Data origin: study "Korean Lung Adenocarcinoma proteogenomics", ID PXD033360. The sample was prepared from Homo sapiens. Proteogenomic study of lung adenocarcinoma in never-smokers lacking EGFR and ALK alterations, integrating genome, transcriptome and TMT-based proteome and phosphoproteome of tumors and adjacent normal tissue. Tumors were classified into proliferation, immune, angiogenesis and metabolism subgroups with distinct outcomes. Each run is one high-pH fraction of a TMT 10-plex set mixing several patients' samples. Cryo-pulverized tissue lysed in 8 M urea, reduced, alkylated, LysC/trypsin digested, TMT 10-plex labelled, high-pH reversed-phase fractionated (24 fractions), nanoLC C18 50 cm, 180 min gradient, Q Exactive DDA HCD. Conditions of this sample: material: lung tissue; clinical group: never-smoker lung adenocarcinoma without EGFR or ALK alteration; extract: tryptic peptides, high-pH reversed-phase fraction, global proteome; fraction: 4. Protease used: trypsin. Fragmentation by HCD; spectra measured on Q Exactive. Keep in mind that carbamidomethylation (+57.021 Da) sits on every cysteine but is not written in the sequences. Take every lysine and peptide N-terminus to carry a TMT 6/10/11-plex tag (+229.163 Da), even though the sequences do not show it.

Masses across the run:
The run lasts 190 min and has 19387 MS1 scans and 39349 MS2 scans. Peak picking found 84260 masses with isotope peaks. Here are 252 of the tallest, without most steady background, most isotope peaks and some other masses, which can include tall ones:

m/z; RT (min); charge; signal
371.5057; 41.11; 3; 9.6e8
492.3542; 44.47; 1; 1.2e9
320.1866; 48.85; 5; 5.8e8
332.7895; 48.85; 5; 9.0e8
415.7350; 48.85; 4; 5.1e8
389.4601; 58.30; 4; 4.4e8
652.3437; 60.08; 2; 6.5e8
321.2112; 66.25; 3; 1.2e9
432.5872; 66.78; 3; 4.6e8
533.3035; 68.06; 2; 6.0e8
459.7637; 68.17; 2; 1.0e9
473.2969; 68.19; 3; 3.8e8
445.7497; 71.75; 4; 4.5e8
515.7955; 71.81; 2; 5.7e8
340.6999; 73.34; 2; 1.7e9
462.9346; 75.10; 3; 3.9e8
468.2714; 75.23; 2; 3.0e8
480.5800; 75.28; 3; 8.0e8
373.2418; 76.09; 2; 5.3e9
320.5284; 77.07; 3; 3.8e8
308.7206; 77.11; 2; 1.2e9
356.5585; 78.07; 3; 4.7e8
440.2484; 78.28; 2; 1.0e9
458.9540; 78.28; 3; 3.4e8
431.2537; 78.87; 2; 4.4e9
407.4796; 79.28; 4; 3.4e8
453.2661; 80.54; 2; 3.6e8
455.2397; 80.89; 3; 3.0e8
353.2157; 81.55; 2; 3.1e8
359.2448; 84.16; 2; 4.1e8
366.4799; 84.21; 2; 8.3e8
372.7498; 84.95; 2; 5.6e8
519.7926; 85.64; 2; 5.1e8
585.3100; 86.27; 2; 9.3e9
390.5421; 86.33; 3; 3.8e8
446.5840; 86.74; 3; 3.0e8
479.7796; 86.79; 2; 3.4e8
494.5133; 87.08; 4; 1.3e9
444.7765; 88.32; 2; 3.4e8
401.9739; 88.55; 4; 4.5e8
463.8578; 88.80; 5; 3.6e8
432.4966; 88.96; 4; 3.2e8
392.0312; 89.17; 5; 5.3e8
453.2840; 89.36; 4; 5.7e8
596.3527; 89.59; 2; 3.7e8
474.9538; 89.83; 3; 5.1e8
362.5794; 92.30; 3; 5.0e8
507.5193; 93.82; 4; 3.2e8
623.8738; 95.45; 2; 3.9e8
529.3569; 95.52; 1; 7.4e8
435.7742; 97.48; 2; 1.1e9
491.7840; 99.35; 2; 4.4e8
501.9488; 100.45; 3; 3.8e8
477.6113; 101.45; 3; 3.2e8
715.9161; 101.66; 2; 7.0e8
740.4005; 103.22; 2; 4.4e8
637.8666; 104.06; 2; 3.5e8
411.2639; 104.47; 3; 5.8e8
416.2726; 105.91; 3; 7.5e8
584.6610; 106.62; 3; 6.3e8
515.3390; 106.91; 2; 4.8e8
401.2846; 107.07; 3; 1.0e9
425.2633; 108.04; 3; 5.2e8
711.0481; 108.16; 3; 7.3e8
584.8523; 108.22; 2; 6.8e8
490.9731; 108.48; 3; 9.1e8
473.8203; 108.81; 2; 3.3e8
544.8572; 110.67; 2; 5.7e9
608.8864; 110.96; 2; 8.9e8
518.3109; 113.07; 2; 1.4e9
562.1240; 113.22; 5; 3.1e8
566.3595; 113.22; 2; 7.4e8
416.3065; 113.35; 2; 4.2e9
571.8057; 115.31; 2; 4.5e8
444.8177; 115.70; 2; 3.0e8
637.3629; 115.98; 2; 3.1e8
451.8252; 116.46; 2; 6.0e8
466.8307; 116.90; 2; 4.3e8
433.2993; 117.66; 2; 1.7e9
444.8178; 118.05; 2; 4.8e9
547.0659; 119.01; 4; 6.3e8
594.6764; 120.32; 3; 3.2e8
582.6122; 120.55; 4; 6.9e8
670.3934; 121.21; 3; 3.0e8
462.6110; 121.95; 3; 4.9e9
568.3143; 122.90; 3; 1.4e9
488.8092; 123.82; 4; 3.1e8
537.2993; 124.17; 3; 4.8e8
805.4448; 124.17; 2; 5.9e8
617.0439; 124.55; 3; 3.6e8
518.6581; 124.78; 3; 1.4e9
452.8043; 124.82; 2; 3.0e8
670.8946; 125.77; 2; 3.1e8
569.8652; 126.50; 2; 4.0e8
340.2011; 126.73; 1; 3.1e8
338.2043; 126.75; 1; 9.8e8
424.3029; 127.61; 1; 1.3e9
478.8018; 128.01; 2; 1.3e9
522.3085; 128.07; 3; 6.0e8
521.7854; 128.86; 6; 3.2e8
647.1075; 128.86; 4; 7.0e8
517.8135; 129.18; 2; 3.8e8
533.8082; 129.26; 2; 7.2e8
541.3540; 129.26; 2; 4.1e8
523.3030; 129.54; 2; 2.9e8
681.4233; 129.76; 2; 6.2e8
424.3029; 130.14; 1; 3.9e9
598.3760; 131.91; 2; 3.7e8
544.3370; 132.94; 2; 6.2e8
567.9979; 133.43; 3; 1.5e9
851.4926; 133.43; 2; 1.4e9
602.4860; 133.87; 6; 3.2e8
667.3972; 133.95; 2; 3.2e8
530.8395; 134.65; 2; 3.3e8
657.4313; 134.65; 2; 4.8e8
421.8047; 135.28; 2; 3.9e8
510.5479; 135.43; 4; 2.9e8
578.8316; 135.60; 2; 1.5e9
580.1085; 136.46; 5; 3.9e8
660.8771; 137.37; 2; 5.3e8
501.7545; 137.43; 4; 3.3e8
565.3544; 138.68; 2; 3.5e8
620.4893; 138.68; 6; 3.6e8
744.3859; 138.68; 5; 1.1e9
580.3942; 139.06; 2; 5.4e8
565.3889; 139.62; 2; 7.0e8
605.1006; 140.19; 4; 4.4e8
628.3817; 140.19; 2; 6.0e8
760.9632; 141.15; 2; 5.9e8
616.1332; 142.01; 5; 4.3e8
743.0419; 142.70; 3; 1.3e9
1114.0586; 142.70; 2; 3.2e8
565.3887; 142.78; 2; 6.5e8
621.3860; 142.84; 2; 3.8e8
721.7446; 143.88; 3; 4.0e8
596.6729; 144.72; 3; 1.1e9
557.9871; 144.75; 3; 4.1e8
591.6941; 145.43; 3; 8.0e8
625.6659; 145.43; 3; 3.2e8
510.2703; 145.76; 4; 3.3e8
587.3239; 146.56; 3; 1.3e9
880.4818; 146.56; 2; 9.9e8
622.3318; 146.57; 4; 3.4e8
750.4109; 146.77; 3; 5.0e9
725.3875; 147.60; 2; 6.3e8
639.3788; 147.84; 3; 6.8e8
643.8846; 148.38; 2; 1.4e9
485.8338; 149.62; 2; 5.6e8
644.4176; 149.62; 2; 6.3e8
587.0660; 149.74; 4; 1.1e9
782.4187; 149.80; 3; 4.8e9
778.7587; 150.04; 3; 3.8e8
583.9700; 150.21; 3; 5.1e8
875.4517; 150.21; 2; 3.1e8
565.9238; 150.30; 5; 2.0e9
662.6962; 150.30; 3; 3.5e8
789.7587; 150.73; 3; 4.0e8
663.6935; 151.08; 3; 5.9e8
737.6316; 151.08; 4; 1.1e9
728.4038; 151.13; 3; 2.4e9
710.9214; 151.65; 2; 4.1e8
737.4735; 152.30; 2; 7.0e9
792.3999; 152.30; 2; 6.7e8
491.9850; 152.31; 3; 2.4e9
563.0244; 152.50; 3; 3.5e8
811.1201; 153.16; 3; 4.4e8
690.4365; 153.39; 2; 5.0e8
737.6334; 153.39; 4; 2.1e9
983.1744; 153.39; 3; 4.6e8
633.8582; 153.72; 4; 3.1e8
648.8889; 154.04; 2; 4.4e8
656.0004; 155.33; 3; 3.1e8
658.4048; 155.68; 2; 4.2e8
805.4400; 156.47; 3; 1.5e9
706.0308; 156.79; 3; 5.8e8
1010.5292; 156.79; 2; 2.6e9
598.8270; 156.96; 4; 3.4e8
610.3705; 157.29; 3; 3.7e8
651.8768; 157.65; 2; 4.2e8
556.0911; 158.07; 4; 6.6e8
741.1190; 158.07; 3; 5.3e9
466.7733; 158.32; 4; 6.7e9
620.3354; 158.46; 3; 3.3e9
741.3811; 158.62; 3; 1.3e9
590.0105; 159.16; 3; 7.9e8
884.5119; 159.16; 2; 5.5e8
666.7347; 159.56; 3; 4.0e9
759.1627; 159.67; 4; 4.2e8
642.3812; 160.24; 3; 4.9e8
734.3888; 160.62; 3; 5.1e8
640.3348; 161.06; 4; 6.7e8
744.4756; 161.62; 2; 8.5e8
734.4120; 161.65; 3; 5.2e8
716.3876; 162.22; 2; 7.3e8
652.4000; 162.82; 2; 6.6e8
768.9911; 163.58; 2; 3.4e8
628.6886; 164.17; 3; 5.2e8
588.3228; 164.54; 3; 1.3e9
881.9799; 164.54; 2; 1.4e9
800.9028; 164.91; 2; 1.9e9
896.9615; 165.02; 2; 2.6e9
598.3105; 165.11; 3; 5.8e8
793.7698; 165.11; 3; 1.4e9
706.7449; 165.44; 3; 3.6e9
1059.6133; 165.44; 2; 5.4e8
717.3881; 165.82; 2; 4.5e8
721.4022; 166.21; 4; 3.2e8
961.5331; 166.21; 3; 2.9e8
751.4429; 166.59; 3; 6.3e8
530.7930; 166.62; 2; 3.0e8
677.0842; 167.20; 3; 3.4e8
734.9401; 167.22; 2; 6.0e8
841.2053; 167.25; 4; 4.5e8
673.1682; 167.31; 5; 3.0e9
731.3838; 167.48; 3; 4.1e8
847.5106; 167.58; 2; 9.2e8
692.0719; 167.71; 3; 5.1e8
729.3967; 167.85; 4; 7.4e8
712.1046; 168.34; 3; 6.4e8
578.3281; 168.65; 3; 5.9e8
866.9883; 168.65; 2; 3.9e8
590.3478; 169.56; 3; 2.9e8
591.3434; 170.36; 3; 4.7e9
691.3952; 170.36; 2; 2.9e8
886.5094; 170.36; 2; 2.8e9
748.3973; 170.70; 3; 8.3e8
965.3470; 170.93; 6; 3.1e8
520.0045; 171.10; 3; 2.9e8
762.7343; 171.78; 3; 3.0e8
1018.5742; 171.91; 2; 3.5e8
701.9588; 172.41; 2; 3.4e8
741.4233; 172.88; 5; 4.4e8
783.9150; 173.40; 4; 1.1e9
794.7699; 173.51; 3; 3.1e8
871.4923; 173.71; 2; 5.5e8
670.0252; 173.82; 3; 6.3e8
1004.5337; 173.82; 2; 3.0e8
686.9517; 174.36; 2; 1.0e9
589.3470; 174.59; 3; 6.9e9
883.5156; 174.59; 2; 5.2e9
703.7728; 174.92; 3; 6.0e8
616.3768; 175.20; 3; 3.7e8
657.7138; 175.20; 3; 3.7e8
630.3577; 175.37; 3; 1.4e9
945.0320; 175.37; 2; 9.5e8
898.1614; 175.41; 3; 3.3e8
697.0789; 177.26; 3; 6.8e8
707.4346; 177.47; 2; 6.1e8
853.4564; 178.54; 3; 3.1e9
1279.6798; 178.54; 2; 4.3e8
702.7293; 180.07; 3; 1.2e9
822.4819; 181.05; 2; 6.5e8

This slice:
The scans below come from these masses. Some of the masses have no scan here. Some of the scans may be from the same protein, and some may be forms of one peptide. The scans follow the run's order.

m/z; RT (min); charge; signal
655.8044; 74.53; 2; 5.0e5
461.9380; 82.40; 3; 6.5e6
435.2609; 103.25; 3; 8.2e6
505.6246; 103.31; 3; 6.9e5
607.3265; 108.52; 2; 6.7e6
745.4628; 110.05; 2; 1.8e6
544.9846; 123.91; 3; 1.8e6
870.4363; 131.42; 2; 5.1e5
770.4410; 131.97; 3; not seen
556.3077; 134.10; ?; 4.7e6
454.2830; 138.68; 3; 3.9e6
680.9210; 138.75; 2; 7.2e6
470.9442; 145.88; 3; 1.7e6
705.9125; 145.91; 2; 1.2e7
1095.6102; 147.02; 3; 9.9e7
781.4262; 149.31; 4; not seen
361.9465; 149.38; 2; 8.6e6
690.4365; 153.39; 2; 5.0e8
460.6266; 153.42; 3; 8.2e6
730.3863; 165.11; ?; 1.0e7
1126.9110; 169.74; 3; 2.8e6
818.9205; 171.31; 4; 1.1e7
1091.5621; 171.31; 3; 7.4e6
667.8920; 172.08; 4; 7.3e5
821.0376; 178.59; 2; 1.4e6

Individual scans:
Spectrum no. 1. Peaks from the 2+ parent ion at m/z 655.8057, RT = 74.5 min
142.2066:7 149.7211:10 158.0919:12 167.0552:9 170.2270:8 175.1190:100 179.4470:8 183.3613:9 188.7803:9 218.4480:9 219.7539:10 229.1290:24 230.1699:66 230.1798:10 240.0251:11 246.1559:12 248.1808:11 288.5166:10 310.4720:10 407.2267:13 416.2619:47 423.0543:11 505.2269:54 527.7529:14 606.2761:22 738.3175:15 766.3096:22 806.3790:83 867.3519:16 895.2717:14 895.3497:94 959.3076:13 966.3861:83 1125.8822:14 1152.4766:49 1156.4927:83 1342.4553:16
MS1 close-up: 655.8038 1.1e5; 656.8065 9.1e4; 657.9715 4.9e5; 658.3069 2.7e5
Best match: CDTCEAVAR - 99%
Explained peaks:
158.0919: y1-NH3
175.1190: y1
229.1290: y2-NH3
230.1699: tag ion
246.1559: y2
416.2619: y4
505.2269: b2
606.2761: b3
766.3096: b4
806.3790: y7
867.3519: a5
895.3497: b5
966.3861: b6

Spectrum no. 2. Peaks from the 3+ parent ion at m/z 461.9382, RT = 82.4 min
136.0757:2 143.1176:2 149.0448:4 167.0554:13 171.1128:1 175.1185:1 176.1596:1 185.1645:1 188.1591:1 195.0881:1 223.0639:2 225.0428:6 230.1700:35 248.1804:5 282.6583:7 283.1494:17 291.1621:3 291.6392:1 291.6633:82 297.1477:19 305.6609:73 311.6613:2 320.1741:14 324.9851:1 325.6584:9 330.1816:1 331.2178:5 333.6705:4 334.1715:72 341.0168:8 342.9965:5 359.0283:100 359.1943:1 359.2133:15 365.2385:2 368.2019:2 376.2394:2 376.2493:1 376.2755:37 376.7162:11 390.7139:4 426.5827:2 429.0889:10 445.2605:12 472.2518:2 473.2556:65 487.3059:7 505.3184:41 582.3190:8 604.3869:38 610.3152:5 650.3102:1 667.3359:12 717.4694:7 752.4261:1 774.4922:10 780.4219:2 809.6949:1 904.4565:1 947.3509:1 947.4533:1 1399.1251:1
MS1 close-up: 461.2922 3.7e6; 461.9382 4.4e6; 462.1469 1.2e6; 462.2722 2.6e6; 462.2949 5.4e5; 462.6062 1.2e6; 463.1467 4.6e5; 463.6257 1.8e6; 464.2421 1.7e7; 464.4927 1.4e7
Best match: ENHGLVEK - 99%
Explained peaks:
143.1176: internal GL-CO
171.1128: internal GL
195.0881: internal HG
230.1700: tag ion
297.1477: b3-NH3 2+
305.6609: b3 2+
325.6584: b4-NH3 2+
331.2178: a1
334.1715: b4 2+
359.2133: b1
376.2755: y1
390.7139: b5 2+
445.2605: a2
473.2556: b2
487.3059: y2-H2O
505.3184: y2
582.3190: a3
604.3869: y3
610.3152: b3
650.3102: b4-NH3
667.3359: b4
717.4694: y4
752.4261: a5
774.4922: y5
780.4219: b5

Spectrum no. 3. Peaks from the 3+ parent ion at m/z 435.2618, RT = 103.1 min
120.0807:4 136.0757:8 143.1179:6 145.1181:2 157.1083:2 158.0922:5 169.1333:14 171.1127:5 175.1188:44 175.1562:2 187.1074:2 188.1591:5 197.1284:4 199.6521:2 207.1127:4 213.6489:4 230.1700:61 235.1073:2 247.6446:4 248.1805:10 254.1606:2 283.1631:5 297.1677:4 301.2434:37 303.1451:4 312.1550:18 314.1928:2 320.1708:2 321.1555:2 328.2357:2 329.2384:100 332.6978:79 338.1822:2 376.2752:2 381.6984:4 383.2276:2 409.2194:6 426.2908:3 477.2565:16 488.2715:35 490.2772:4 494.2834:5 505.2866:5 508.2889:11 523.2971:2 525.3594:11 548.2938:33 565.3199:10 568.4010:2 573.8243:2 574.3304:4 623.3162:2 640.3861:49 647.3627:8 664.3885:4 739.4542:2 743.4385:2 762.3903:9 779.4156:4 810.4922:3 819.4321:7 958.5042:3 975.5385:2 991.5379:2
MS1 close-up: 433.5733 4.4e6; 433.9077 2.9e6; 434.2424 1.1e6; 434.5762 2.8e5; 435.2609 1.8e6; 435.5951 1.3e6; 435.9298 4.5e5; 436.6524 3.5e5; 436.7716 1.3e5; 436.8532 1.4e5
Best match: VPVDVAYRR - 99%
Explained peaks:
136.0757: imm. Y
143.1179: internal VA-CO
157.1083: y1-H2O
158.0922: y1-NH3
169.1333: internal PV-CO
171.1127: internal VA
175.1188: y1
197.1284: internal PV
207.1127: internal AY-CO
230.1700: tag ion
235.1073: internal AY
247.6446: y3 2+
283.1631: y4 2+
301.2434: a1
312.1550: internal PVD
314.1928: y2-NH3
320.1708: internal YR
329.2384: b1
332.6978: y5 2+
381.6984: y6-NH3 2+
426.2908: b2
477.2565: y3-NH3
488.2715: y8 2+
490.2772: internal VAYR
494.2834: y3
525.3594: b3
548.2938: y4-NH3
565.3199: y4
640.3861: b4
647.3627: y5-NH3
664.3885: y5
739.4542: b5
762.3903: y6-NH3
779.4156: y6
810.4922: b6
958.5042: y8-NH3
975.5385: y8

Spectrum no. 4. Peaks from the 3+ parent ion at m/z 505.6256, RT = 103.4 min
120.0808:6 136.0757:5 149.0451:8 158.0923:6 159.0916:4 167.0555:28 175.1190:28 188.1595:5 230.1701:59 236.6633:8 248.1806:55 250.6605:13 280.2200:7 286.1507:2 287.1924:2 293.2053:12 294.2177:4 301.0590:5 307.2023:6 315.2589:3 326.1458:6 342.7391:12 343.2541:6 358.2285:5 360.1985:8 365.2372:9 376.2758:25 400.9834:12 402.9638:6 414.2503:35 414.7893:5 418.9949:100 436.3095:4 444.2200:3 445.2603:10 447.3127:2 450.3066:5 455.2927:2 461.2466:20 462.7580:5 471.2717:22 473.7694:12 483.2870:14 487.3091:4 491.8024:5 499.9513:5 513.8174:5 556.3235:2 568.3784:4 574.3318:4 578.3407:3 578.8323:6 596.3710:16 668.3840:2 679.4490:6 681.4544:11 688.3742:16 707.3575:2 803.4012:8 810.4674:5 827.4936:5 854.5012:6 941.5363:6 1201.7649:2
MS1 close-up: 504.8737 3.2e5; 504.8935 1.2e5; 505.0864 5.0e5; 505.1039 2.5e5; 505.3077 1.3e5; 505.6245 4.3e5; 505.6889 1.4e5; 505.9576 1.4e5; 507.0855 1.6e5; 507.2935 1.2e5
Best match: RNLVDNITGQR - 99%
Explained peaks:
158.0923: y1-NH3
175.1190: y1
230.1701: tag ion
250.6605: b2 2+
286.1507: y2-NH3
307.2023: b3 2+
360.1985: y3
414.2503: b5 2+
444.2200: y4-NH3
461.2466: y4
462.7580: b6-NH3 2+
471.2717: b6 2+
483.2870: b2-NH3
499.9513: p-NH3 3+
556.3235: y5-H2O
574.3318: y5
578.3407: b8 2+
596.3710: b3-NH3
688.3742: y6
803.4012: y7
810.4674: b5-NH3
827.4936: b5
941.5363: b6

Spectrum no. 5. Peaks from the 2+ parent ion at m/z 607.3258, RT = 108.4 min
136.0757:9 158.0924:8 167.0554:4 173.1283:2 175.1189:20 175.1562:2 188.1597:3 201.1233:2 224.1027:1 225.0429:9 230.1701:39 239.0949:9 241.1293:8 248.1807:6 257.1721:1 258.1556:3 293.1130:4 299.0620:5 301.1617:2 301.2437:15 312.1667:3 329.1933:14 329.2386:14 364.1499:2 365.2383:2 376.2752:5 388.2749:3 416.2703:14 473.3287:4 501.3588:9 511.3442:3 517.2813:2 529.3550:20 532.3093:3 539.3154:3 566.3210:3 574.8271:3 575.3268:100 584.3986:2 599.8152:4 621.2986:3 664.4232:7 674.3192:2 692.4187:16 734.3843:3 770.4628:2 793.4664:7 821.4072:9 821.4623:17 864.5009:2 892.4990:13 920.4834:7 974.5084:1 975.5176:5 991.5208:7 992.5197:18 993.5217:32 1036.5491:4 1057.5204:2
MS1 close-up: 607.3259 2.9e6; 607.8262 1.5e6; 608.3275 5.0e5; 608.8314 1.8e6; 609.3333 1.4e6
Best match: VSIYEAM(+15.99)R - 99%
Explained peaks:
136.0757: imm. Y
158.0924: y1-NH3
175.1189: y1
230.1701: tag ion
258.1556: y2-CH4SO
301.2437: a1
329.1933: y3-CH4SO
329.2386: b1
364.1499: internal YEA
388.2749: a2
416.2703: b2
501.3588: a3
511.3442: b3-H2O
529.3550: b3
575.3268: p-CH4SO 2+
621.2986: y5-CH4SO
664.4232: a4
692.4187: b4
734.3843: y6-CH4SO
793.4664: a5
821.4623: b5
864.5009: a6
892.4990: b6

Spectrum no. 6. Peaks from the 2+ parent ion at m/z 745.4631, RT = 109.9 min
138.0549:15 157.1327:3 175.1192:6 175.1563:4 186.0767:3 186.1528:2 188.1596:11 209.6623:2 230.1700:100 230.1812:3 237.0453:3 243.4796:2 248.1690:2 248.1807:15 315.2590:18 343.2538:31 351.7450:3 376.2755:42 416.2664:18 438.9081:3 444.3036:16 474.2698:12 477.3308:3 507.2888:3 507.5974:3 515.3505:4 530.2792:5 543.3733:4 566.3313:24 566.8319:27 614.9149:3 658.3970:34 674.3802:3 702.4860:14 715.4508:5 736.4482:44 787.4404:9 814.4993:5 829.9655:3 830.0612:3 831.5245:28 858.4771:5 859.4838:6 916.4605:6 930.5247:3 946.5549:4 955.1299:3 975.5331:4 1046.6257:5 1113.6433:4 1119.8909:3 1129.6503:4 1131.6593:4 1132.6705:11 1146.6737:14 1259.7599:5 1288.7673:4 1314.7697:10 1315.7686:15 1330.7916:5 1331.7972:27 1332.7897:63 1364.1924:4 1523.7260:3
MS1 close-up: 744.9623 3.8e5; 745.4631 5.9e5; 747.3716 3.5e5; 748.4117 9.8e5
Best match: LTVDEAVRK at M+1 - 99%
Explained peaks:
230.1700: tag ion
315.2590: a1
343.2538: b1
351.7450: y4 2+
376.2755: y1
416.2664: y5 2+
444.3036: b2
515.3505: y2-NH3
543.3733: b3
658.3970: b4
702.4860: y4
736.4482: p-NH3 2+
787.4404: b5
814.4993: y5-NH3
831.5245: y5
858.4771: b6
859.4838: b6 isotope
946.5549: y6
1113.6433: b8
1129.6503: y8-NH3
1146.6737: y8

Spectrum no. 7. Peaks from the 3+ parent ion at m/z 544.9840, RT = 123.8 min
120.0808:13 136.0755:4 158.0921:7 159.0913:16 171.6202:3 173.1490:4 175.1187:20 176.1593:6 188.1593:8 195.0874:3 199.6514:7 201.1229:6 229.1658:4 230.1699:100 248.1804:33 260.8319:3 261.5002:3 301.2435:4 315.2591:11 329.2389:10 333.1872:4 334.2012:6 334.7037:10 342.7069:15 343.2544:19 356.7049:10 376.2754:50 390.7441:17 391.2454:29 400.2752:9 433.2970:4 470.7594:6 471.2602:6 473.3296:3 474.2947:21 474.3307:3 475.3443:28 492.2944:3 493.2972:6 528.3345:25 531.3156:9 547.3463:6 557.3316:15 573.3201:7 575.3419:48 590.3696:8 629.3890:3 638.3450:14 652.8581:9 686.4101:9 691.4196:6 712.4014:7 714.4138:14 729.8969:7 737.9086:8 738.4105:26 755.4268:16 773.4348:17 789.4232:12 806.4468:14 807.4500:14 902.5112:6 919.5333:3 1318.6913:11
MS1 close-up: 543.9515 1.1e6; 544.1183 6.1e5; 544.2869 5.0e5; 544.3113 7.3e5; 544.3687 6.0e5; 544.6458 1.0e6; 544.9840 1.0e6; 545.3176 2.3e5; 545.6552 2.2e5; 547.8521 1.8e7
Best match: VAQWLCNRK - 90%
Explained peaks:
159.0913: imm. W
230.1699: tag ion
301.2435: a1
329.2389: b1
376.2754: y1
400.2752: b2
528.3345: b3
629.3890: y3-NH3
652.8581: y8 2+
714.4138: b4
789.4232: y4-NH3
806.4468: y4
807.4500: y4 isotope
902.5112: y5-NH3
919.5333: y5

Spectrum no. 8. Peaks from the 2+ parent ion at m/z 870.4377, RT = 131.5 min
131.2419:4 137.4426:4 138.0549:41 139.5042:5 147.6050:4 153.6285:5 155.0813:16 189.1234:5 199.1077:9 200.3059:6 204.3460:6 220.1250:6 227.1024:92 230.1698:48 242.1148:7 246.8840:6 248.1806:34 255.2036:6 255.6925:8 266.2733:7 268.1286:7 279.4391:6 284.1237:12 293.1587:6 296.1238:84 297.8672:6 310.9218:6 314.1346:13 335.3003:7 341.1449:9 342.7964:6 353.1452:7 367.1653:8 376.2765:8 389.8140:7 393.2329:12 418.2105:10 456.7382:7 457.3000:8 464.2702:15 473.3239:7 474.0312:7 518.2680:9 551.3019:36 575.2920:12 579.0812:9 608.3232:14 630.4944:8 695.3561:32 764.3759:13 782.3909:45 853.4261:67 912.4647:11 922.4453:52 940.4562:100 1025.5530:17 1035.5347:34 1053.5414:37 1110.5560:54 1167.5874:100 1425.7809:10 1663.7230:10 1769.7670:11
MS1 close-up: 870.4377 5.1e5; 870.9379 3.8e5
Best match: YASGSSASLGGPESAVA - 99%
Explained peaks:
155.0813: internal GP
189.1234: y2
199.1077: internal PE-CO
227.1024: internal PE
230.1698: tag ion
284.1237: internal GPE
296.1238: internal PES-H2O
314.1346: internal PES
341.1449: internal GGPE
393.2329: b1
464.2702: b2
551.3019: b3
608.3232: b4
695.3561: b5
764.3759: b6-H2O
782.3909: b6
853.4261: b7
912.4647: a8
922.4453: b8-H2O
940.4562: b8
1025.5530: a9
1035.5347: b9-H2O
1053.5414: b9
1110.5560: b10
1167.5874: b11

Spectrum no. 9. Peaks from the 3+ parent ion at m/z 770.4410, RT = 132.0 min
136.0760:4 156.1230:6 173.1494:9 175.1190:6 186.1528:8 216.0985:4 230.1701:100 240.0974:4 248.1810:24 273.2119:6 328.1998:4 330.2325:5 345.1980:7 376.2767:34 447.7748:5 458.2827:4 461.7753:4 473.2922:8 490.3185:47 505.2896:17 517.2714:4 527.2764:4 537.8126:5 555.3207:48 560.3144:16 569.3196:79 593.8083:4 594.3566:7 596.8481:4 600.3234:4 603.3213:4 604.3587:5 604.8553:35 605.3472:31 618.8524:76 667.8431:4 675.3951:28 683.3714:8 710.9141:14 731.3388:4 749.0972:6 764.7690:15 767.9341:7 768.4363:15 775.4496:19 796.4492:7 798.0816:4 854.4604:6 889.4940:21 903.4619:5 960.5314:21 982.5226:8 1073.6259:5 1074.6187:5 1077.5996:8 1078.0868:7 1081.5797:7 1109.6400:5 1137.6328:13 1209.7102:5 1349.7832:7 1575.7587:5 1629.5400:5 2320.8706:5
Best match: DGKYSQVLANGLDNK - 99%
Explained peaks:
136.0760: imm. Y
216.0985: internal SQ
230.1701: tag ion
345.1980: b1
376.2767: y1
461.7753: b4 2+
473.2922: y2-NH3
490.3185: y2
505.2896: b5 2+
560.3144: b6-H2O 2+
569.3196: b6 2+
605.3472: y3
618.8524: b7 2+
675.3951: b8 2+
710.9141: b9 2+
764.7690: p-NH3 3+
767.9341: b10 2+
775.4496: y5
796.4492: b11 2+
889.4940: y6
960.5314: y7
1073.6259: y8
1109.6400: a6
1137.6328: b6
1349.7832: b8

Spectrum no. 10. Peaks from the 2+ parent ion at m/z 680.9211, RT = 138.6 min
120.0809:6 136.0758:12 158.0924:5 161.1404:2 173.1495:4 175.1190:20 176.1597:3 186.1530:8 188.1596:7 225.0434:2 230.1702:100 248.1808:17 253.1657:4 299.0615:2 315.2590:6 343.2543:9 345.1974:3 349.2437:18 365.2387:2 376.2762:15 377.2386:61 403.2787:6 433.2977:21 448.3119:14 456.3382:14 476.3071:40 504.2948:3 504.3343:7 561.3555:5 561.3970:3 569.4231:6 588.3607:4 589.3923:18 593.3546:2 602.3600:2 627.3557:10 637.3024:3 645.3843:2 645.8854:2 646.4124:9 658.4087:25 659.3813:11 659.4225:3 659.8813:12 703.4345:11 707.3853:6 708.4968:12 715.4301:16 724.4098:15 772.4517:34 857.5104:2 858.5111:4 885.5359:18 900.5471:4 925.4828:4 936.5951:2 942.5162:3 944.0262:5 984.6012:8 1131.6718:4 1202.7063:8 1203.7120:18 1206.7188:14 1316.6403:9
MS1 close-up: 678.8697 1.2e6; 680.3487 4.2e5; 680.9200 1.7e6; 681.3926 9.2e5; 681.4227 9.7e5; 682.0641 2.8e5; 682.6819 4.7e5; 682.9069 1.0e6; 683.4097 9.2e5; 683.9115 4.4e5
Best match: FVLGGPGAGK - 99%
Explained peaks:
120.0809: imm. F
230.1702: tag ion
349.2437: a1
376.2762: y1
377.2386: b1
433.2977: y2
448.3119: a2
476.3071: b2
504.3343: y3
561.3555: y4
561.3970: a3
589.3923: b3
646.4124: b4
658.4087: y5
703.4345: b5
715.4301: y6
772.4517: y7
857.5104: b7
885.5359: y8
984.6012: y9

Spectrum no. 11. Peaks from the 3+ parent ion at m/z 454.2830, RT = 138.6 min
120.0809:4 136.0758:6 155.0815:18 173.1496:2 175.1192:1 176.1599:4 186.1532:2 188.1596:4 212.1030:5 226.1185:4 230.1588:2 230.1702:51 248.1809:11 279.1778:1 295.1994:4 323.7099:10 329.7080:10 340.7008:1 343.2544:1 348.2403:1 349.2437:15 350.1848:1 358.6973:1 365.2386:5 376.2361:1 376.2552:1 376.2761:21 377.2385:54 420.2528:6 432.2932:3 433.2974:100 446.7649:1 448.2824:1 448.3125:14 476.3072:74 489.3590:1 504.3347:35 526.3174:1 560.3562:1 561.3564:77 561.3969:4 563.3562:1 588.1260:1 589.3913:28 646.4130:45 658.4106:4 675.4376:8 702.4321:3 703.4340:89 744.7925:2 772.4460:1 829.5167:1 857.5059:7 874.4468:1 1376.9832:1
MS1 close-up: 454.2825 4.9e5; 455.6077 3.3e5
The same neutral mass as scan 10, at another charge and at about the same time. Shared peaks include scan 10's b5, b7, y1, y2, y3, y4, y5 and y7.
Best match: FVLGGPGAGK - 99%
Explained peaks:
120.0809: imm. F
155.0815: internal GP
212.1030: internal GGP
226.1185: internal PGA
230.1702: tag ion
329.7080: y5 2+
349.2437: a1
376.2761: y1
377.2385: b1
433.2974: y2
448.2824: p-H2O 3+
448.3125: a2
476.3072: b2
504.3347: y3
561.3564: y4
561.3969: a3
589.3913: b3
646.4130: b4
658.4106: y5
675.4376: a5
703.4340: b5
772.4460: y7
829.5167: a7
857.5059: b7

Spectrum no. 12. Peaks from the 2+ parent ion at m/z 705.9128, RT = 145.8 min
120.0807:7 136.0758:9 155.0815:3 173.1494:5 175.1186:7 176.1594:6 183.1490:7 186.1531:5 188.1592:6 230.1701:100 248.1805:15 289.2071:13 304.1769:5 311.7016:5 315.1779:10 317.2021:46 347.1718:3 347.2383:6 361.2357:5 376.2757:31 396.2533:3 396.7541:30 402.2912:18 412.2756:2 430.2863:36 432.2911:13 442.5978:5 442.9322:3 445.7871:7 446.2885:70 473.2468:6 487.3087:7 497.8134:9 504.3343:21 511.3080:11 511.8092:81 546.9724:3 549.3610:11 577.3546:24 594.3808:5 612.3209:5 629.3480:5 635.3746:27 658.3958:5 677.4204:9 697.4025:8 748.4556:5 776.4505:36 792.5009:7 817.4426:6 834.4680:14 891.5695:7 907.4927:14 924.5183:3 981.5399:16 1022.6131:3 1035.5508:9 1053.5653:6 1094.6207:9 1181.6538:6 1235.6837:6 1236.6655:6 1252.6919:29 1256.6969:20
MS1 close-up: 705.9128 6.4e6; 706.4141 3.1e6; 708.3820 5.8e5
Best match: SLFQAMQK - 99%
Explained peaks:
120.0807: imm. F
230.1701: tag ion
289.2071: a1
317.2021: b1
347.1718: internal FQA
376.2757: y1
402.2912: a2
412.2756: b2-H2O
430.2863: b2
487.3087: y2-NH3
504.3343: y2
549.3610: a3
577.3546: b3
635.3746: y3
697.4025: p-NH3 2+
748.4556: a5
776.4505: b5
817.4426: y5-NH3
834.4680: y5
907.4927: b6
981.5399: y6
1035.5508: b7
1094.6207: y7

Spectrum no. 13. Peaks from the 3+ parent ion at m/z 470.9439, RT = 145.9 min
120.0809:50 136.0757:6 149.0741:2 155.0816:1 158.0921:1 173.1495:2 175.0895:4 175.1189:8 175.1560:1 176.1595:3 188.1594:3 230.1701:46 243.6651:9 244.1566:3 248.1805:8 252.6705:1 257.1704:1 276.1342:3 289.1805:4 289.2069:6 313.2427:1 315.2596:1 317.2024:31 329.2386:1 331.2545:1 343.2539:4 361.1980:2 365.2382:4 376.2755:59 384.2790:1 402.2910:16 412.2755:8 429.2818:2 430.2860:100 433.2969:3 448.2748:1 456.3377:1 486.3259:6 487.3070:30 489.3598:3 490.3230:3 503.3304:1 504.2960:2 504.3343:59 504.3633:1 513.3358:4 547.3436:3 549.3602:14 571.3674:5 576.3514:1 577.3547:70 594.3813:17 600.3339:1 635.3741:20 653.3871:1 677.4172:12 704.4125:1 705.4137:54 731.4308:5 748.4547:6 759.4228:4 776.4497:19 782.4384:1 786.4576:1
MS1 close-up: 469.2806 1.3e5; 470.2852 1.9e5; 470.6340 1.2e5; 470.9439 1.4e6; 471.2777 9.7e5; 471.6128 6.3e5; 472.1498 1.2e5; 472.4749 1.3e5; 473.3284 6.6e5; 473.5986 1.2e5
Same neutral mass as scan 12, in a different charge state and at about the same time. Recurring here: scan 12's b1, b2, b3, b5, y1, y2 and y3.
Best match: SLFQAMQK - 99%
Explained peaks:
120.0809: imm. F
230.1701: tag ion
244.1566: y2-NH3 2+
252.6705: y2 2+
276.1342: internal FQ
289.2069: a1
317.2024: b1
376.2755: y1
402.2910: a2
412.2755: b2-H2O
430.2860: b2
486.3259: y2-H2O
487.3070: y2-NH3
504.3343: y2
549.3602: a3
577.3547: b3
635.3741: y3
677.4172: a4
705.4137: b4
748.4547: a5
759.4228: b5-NH3
776.4497: b5

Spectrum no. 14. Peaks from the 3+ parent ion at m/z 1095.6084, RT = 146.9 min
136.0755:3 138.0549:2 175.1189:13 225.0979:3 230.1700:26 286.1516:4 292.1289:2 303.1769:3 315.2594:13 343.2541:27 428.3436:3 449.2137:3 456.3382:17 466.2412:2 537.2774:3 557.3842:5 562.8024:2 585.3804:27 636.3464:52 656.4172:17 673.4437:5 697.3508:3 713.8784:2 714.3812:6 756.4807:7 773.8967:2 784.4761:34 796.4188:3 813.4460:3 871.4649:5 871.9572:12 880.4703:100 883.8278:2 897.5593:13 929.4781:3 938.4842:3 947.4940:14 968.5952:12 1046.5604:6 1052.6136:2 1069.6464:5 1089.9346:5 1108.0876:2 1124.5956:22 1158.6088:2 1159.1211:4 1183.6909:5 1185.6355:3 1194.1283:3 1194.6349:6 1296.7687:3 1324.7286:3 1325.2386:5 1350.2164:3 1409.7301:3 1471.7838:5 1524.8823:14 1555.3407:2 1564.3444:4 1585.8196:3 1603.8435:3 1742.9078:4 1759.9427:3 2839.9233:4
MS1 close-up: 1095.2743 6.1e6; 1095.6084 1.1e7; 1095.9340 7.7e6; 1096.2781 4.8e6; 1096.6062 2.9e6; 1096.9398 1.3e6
Best match: LLEAQIATGGIIDPVHSHRVPVDVAYQR at M+1 - 99%
Explained peaks:
136.0755: imm. Y
175.1189: y1
225.0979: internal HS
230.1700: tag ion
286.1516: y2-NH3
292.1289: internal YQ
303.1769: y2
315.2594: a1
343.2541: b1
428.3436: a2
449.2137: y3-NH3
456.3382: b2
466.2412: y3
537.2774: y4
557.3842: a3
585.3804: b3
636.3464: y5
656.4172: b4
713.8784: y12 2+
714.3812: internal PVHSHR
756.4807: a5
773.8967: y13-NH3 2+
784.4761: b5
871.4649: y15-H2O 2+
871.9572: y15-NH3 2+
880.4703: y15 2+
897.5593: b6
929.4781: y8-H2O
947.4940: y8
968.5952: b7
1046.5604: y9
1052.6136: b8-NH3
1069.6464: b8
1108.0876: y20 2+
1158.6088: y21 2+
1183.6909: b10
1185.6355: y10-NH3
1194.1283: y22 2+
1194.6349: y22 2+ isotope
1296.7687: b11
1324.7286: b23 2+
1325.2386: b23 2+ isotope
1350.2164: y25 2+
1409.7301: y12-NH3
1524.8823: b13
1555.3407: b27 2+
1742.9078: y15-NH3
1759.9427: y15

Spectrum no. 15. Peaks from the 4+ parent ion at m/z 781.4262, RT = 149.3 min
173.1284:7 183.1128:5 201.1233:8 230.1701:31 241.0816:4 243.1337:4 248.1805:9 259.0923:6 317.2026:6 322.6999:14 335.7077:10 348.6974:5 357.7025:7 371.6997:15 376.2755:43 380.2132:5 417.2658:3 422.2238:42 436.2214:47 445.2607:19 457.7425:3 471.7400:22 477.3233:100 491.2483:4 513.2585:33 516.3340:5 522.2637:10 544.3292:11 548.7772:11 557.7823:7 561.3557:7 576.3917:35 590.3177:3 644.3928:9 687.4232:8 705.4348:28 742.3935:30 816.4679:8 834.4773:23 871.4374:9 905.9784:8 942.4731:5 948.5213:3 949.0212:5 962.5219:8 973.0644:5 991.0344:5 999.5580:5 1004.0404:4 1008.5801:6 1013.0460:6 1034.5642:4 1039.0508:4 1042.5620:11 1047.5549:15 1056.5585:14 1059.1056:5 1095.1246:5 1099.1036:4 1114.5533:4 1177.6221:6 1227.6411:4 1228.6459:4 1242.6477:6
Best match: SQVM(+15.99)DEATALQLREGLTSIEEVTK - 90%
Explained peaks:
230.1701: tag ion
317.2026: b1
376.2755: y1
417.2658: a2
445.2607: b2
477.3233: y2
516.3340: a3
544.3292: b3
576.3917: y3
687.4232: y4-H2O
705.4348: y4
742.3935: b5-CH4SO
816.4679: y5-H2O
834.4773: y5
871.4374: b6-CH4SO
942.4731: b7-CH4SO
973.0644: y15 2+
1008.5801: y16 2+
1059.1056: y17 2+
1114.5533: b9-CH4SO
1227.6411: b10-CH4SO
1228.6459: b10-CH4SO isotope

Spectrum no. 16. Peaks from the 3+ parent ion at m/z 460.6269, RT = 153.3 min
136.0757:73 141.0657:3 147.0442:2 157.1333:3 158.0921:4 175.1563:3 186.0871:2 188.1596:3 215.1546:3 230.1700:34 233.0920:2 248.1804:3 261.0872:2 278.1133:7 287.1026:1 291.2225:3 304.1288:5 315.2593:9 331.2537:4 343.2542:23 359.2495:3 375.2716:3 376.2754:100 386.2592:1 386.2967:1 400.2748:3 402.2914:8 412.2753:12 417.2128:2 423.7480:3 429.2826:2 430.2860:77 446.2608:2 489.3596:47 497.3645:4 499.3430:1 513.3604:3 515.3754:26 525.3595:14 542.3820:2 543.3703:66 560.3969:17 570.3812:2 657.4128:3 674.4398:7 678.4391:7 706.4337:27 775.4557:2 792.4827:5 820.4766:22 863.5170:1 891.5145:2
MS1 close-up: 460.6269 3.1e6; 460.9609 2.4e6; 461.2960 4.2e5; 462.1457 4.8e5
Best match: LSIYNALK - 99%
Explained peaks:
136.0757: imm. Y
158.0921: internal NA-CO
186.0871: internal NA
230.1700: tag ion
278.1133: internal YN
315.2593: a1
343.2542: b1
359.2495: y1-NH3
376.2754: y1
402.2914: a2
412.2753: b2-H2O
430.2860: b2
489.3596: y2
515.3754: a3
525.3595: b3-H2O
543.3703: b3
560.3969: y3
657.4128: y4-NH3
674.4398: y4
678.4391: a4
706.4337: b4
792.4827: a5
820.4766: b5
863.5170: a6
891.5145: b6

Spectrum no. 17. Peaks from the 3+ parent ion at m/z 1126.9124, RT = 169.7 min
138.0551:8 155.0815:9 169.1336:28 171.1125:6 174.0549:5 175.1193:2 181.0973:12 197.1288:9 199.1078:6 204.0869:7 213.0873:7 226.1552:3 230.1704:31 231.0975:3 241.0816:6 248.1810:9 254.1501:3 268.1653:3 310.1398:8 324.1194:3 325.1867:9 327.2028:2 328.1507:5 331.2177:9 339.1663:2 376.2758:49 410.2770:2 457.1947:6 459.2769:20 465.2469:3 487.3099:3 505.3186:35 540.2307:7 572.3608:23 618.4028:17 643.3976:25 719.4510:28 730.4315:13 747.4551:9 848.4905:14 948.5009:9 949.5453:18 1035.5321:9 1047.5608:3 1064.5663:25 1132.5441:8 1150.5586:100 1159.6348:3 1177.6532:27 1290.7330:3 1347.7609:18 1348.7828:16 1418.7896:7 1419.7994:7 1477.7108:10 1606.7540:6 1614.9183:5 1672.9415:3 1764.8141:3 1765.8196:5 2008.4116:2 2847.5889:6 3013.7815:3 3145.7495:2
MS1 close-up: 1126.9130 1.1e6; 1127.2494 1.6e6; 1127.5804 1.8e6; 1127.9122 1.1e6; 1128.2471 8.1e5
Best match: TQLASW(+31.99)SDPTEETGPVAGILDTETLEK - 90%
Explained peaks:
155.0815: internal GP
169.1336: internal PV-CO
171.1125: internal VA
181.0973: internal PT-H2O
197.1288: internal PV
199.1078: internal PT
213.0873: internal DP
230.1704: tag ion
231.0975: internal TE
254.1501: internal GPV
268.1653: internal PVA
310.1398: internal PTE-H2O
325.1867: internal GPVA
328.1507: internal PTE
331.2177: b1
376.2758: y1
457.1947: internal PTEE
459.2769: b2
487.3099: y2-H2O
505.3186: y2
572.3608: b3
618.4028: y3
643.3976: b4
719.4510: y4
730.4315: b5
848.4905: y5
948.5009: b6
949.5453: y6
1035.5321: b7
1064.5663: y7
1132.5441: b8-H2O
1150.5586: b8
1159.6348: y8-H2O
1177.6532: y8
1290.7330: y9
1347.7609: y10
1418.7896: y11
1419.7994: y11 isotope
1477.7108: b11
1606.7540: b12
1614.9183: y13
1764.8141: b14
1765.8196: b14 isotope

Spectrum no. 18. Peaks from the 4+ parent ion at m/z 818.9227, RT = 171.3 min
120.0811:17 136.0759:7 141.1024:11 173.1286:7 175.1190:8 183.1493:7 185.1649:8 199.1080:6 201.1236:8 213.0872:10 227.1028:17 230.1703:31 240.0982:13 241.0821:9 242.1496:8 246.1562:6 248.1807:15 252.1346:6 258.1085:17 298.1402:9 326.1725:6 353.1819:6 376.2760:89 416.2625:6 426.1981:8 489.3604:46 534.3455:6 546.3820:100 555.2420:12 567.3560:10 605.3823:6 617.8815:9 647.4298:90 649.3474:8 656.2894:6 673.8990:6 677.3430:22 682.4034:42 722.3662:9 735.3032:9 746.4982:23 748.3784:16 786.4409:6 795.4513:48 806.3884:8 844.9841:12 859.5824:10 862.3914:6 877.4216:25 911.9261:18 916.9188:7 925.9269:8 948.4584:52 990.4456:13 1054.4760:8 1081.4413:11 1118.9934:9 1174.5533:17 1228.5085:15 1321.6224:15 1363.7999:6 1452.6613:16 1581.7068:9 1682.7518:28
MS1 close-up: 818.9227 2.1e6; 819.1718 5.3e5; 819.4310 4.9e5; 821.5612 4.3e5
Best match: KLQTGFTEPEVLQ(+0.98)IFCDTCEAVAR at M+1 - 65%; alternatively KLQTGFTEPEVLQIFCDTCEAVAR at M+2 - 20%
Explained peaks (top candidate):
120.0811: imm. F
175.1190: y1
230.1703: tag ion
246.1562: y2
416.2625: y4
567.3560: b6 2+
617.8815: b7 2+
682.4034: b8 2+
786.4409: b10-H2O 2+
795.4513: b10 2+
806.3884: y7
844.9841: b11 2+
1081.4413: y9
1228.5085: y10
1363.7999: b8

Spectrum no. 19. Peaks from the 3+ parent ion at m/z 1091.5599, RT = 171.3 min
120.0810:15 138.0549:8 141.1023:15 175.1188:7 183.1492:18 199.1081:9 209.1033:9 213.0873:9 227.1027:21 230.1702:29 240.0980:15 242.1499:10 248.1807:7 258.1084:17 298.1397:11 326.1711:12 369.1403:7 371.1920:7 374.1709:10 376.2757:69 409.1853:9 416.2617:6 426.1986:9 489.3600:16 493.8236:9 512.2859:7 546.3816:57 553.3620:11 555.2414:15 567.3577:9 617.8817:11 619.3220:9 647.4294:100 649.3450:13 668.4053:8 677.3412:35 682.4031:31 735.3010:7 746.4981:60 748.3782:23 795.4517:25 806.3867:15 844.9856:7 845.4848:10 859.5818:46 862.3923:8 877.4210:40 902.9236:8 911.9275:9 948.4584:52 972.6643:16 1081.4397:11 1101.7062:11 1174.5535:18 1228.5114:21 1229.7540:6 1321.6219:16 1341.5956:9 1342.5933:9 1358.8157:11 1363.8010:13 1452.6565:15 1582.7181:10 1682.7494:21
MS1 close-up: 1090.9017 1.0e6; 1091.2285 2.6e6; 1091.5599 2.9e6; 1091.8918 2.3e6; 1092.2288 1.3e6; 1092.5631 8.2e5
Best match: KLQTGFTEPEVLQIFCDTCEAVAR at M+2 - 55%; alternatively KLQTGFTEPEVLQ(+0.98)IFCDTCEAVAR at M+1 - 30%
Explained peaks (top candidate):
120.0810: imm. F
175.1188: y1
230.1702: tag ion
416.2617: y4
493.8236: b5 2+
567.3577: b6 2+
617.8817: b7 2+
682.4031: b8 2+
795.4517: b10 2+
806.3867: y7
844.9856: b11 2+
845.4848: b11 2+ isotope
1081.4397: y9
1228.5114: y10
1341.5956: y11
1342.5933: y11 isotope
1363.8010: b8

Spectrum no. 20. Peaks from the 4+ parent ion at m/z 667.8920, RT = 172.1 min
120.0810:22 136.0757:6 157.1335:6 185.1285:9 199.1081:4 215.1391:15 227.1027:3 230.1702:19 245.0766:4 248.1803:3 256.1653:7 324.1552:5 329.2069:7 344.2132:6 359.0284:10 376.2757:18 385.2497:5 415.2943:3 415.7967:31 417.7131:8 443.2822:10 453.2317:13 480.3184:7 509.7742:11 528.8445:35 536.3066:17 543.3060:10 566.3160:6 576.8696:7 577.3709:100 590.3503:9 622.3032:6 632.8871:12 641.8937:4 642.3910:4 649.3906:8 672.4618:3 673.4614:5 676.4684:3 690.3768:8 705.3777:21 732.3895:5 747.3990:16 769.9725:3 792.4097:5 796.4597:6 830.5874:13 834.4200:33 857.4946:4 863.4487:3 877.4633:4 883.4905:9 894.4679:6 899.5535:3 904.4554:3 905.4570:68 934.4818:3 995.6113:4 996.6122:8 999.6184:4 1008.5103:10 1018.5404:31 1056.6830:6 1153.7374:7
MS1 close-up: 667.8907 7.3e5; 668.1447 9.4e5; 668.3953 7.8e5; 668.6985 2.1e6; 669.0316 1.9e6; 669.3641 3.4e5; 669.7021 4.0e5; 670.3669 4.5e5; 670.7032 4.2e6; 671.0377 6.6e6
Best match: NVFDEAILAALEPPEPKK - 99%
Explained peaks:
120.0810: imm. F
157.1335: internal AI-CO
185.1285: internal AI
199.1081: internal EP-CO
227.1027: internal EP
230.1702: tag ion
245.0766: internal DE
256.1653: internal LAA
324.1552: internal EPP
344.2132: b1
376.2757: y1
385.2497: y6 3+
415.7967: y3 2+
443.2822: b2
480.3184: y4 2+
528.8445: y5 2+
577.3709: y6 2+
590.3503: b3
632.8871: y7-H2O 2+
641.8937: y7 2+
642.3910: y7 2+ isotope
705.3777: b4
830.5874: y3
834.4200: b5
877.4633: a6
905.4570: b6
1018.5404: b7
1056.6830: y5
1153.7374: y6

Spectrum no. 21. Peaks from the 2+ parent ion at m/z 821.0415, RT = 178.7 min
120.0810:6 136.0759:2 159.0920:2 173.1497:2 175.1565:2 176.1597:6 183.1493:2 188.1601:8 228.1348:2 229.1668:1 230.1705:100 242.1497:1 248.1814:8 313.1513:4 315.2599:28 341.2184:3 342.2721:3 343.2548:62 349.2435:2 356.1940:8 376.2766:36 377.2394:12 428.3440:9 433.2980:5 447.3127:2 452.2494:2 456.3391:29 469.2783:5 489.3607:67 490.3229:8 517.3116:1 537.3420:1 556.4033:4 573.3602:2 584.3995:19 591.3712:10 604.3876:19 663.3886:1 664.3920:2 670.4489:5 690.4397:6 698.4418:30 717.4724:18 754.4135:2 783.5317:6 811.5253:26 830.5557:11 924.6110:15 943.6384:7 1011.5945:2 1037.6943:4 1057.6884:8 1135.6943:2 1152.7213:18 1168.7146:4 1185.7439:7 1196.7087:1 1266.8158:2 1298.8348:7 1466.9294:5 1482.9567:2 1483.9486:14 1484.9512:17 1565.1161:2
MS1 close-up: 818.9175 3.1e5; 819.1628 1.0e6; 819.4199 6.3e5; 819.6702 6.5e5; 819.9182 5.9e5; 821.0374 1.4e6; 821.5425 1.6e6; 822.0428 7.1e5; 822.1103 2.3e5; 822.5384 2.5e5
Best match: LIQNLILDLK - 99%
Explained peaks:
228.1348: internal NL
230.1705: tag ion
242.1497: internal IQ
315.2599: a1
341.2184: internal NLI
343.2548: b1
356.1940: internal IQN
376.2766: y1
428.3440: a2
456.3391: b2
469.2783: internal IQNL
489.3607: y2
556.4033: a3
584.3995: b3
604.3876: y3
670.4489: a4
698.4418: b4
717.4724: y4
783.5317: a5
811.5253: b5
830.5557: y5
924.6110: b6
943.6384: y6
1037.6943: b7
1057.6884: y7
1135.6943: b8-NH3
1152.7213: b8
1168.7146: y8-NH3
1185.7439: y8
1298.8348: y9

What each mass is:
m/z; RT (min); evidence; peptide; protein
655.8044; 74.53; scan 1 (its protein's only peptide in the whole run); CDTCEAVAR; BMP2K (or a close relative) (rests on one peptide)
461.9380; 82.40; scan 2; ENHGLVEK; MYO5C
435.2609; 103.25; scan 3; VPVDVAYRR; PLEC (or a close relative)
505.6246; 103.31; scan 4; RNLVDNITGQR; PLEC
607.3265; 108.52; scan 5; VSIYEAM(+15.99)R; PLEC
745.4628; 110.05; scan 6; LTVDEAVRK at M+1; PLEC
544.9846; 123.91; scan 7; VAQWLCNRK; MYO5C
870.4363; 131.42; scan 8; YASGSSASLGGPESAVA; PLEC
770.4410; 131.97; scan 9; DGKYSQVLANGLDNK; RPS18
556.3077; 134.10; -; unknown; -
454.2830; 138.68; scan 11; FVLGGPGAGK; CMPK1
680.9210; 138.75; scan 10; FVLGGPGAGK; CMPK1
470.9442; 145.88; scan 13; SLFQAMQK; PLEC (or a close relative)
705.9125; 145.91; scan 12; SLFQAMQK; PLEC (or a close relative)
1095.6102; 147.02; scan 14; LLEAQIATGGIIDPVHSHRVPVDVAYQR at M+1; PLEC
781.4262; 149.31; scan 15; SQVM(+15.99)DEATALQLREGLTSIEEVTK; PLEC
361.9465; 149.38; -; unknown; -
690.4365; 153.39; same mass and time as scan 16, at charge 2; LSIYNALK; PLEC
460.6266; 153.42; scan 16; LSIYNALK; PLEC
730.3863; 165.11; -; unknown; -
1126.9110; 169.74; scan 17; TQLASW(+31.99)SDPTEETGPVAGILDTETLEK; PLEC
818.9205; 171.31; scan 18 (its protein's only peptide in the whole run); KLQTGFTEPEVLQ(+0.98)IFCDTCEAVAR at M+1 (uncertain); BMP2K (rests on one peptide)
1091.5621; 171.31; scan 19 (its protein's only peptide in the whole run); KLQTGFTEPEVLQIFCDTCEAVAR at M+2 (uncertain); BMP2K (rests on one peptide)
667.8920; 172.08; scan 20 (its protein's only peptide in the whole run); NVFDEAILAALEPPEPKK; CDC42 (rests on one peptide)
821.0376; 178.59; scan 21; LIQNLILDLK; MYO5C

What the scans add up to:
- Scans 1, 18 and 19: 2 peptides of BMP-2-inducible protein kinase (BMP2K, Q9NSY1). These scans cover residues 145-168 of its 1161 residues. 1 of the peptides could also come from a close relative.
- Scans 2, 7 and 21: 3 peptides of Unconventional myosin-Vc (MYO5C, Q9NQX4). These scans cover residues 369-377, 904-911 and 1374-1383 of its 1742 residues.
- Scans 3, 4, 5, 6, 8, 12, 13, 14, 15, 16 and 17: 10 peptides of Plectin (PLEC, Q15149). These scans cover residues 2924-2931, 2961-2969, 3175-3182, 3506-3513, 3601-3628, 3879-3887, 4037-4060, 4402-4428, 4437-4447 and 4668-4684 of its 4684 residues. 2 of the peptides could also come from a close relative.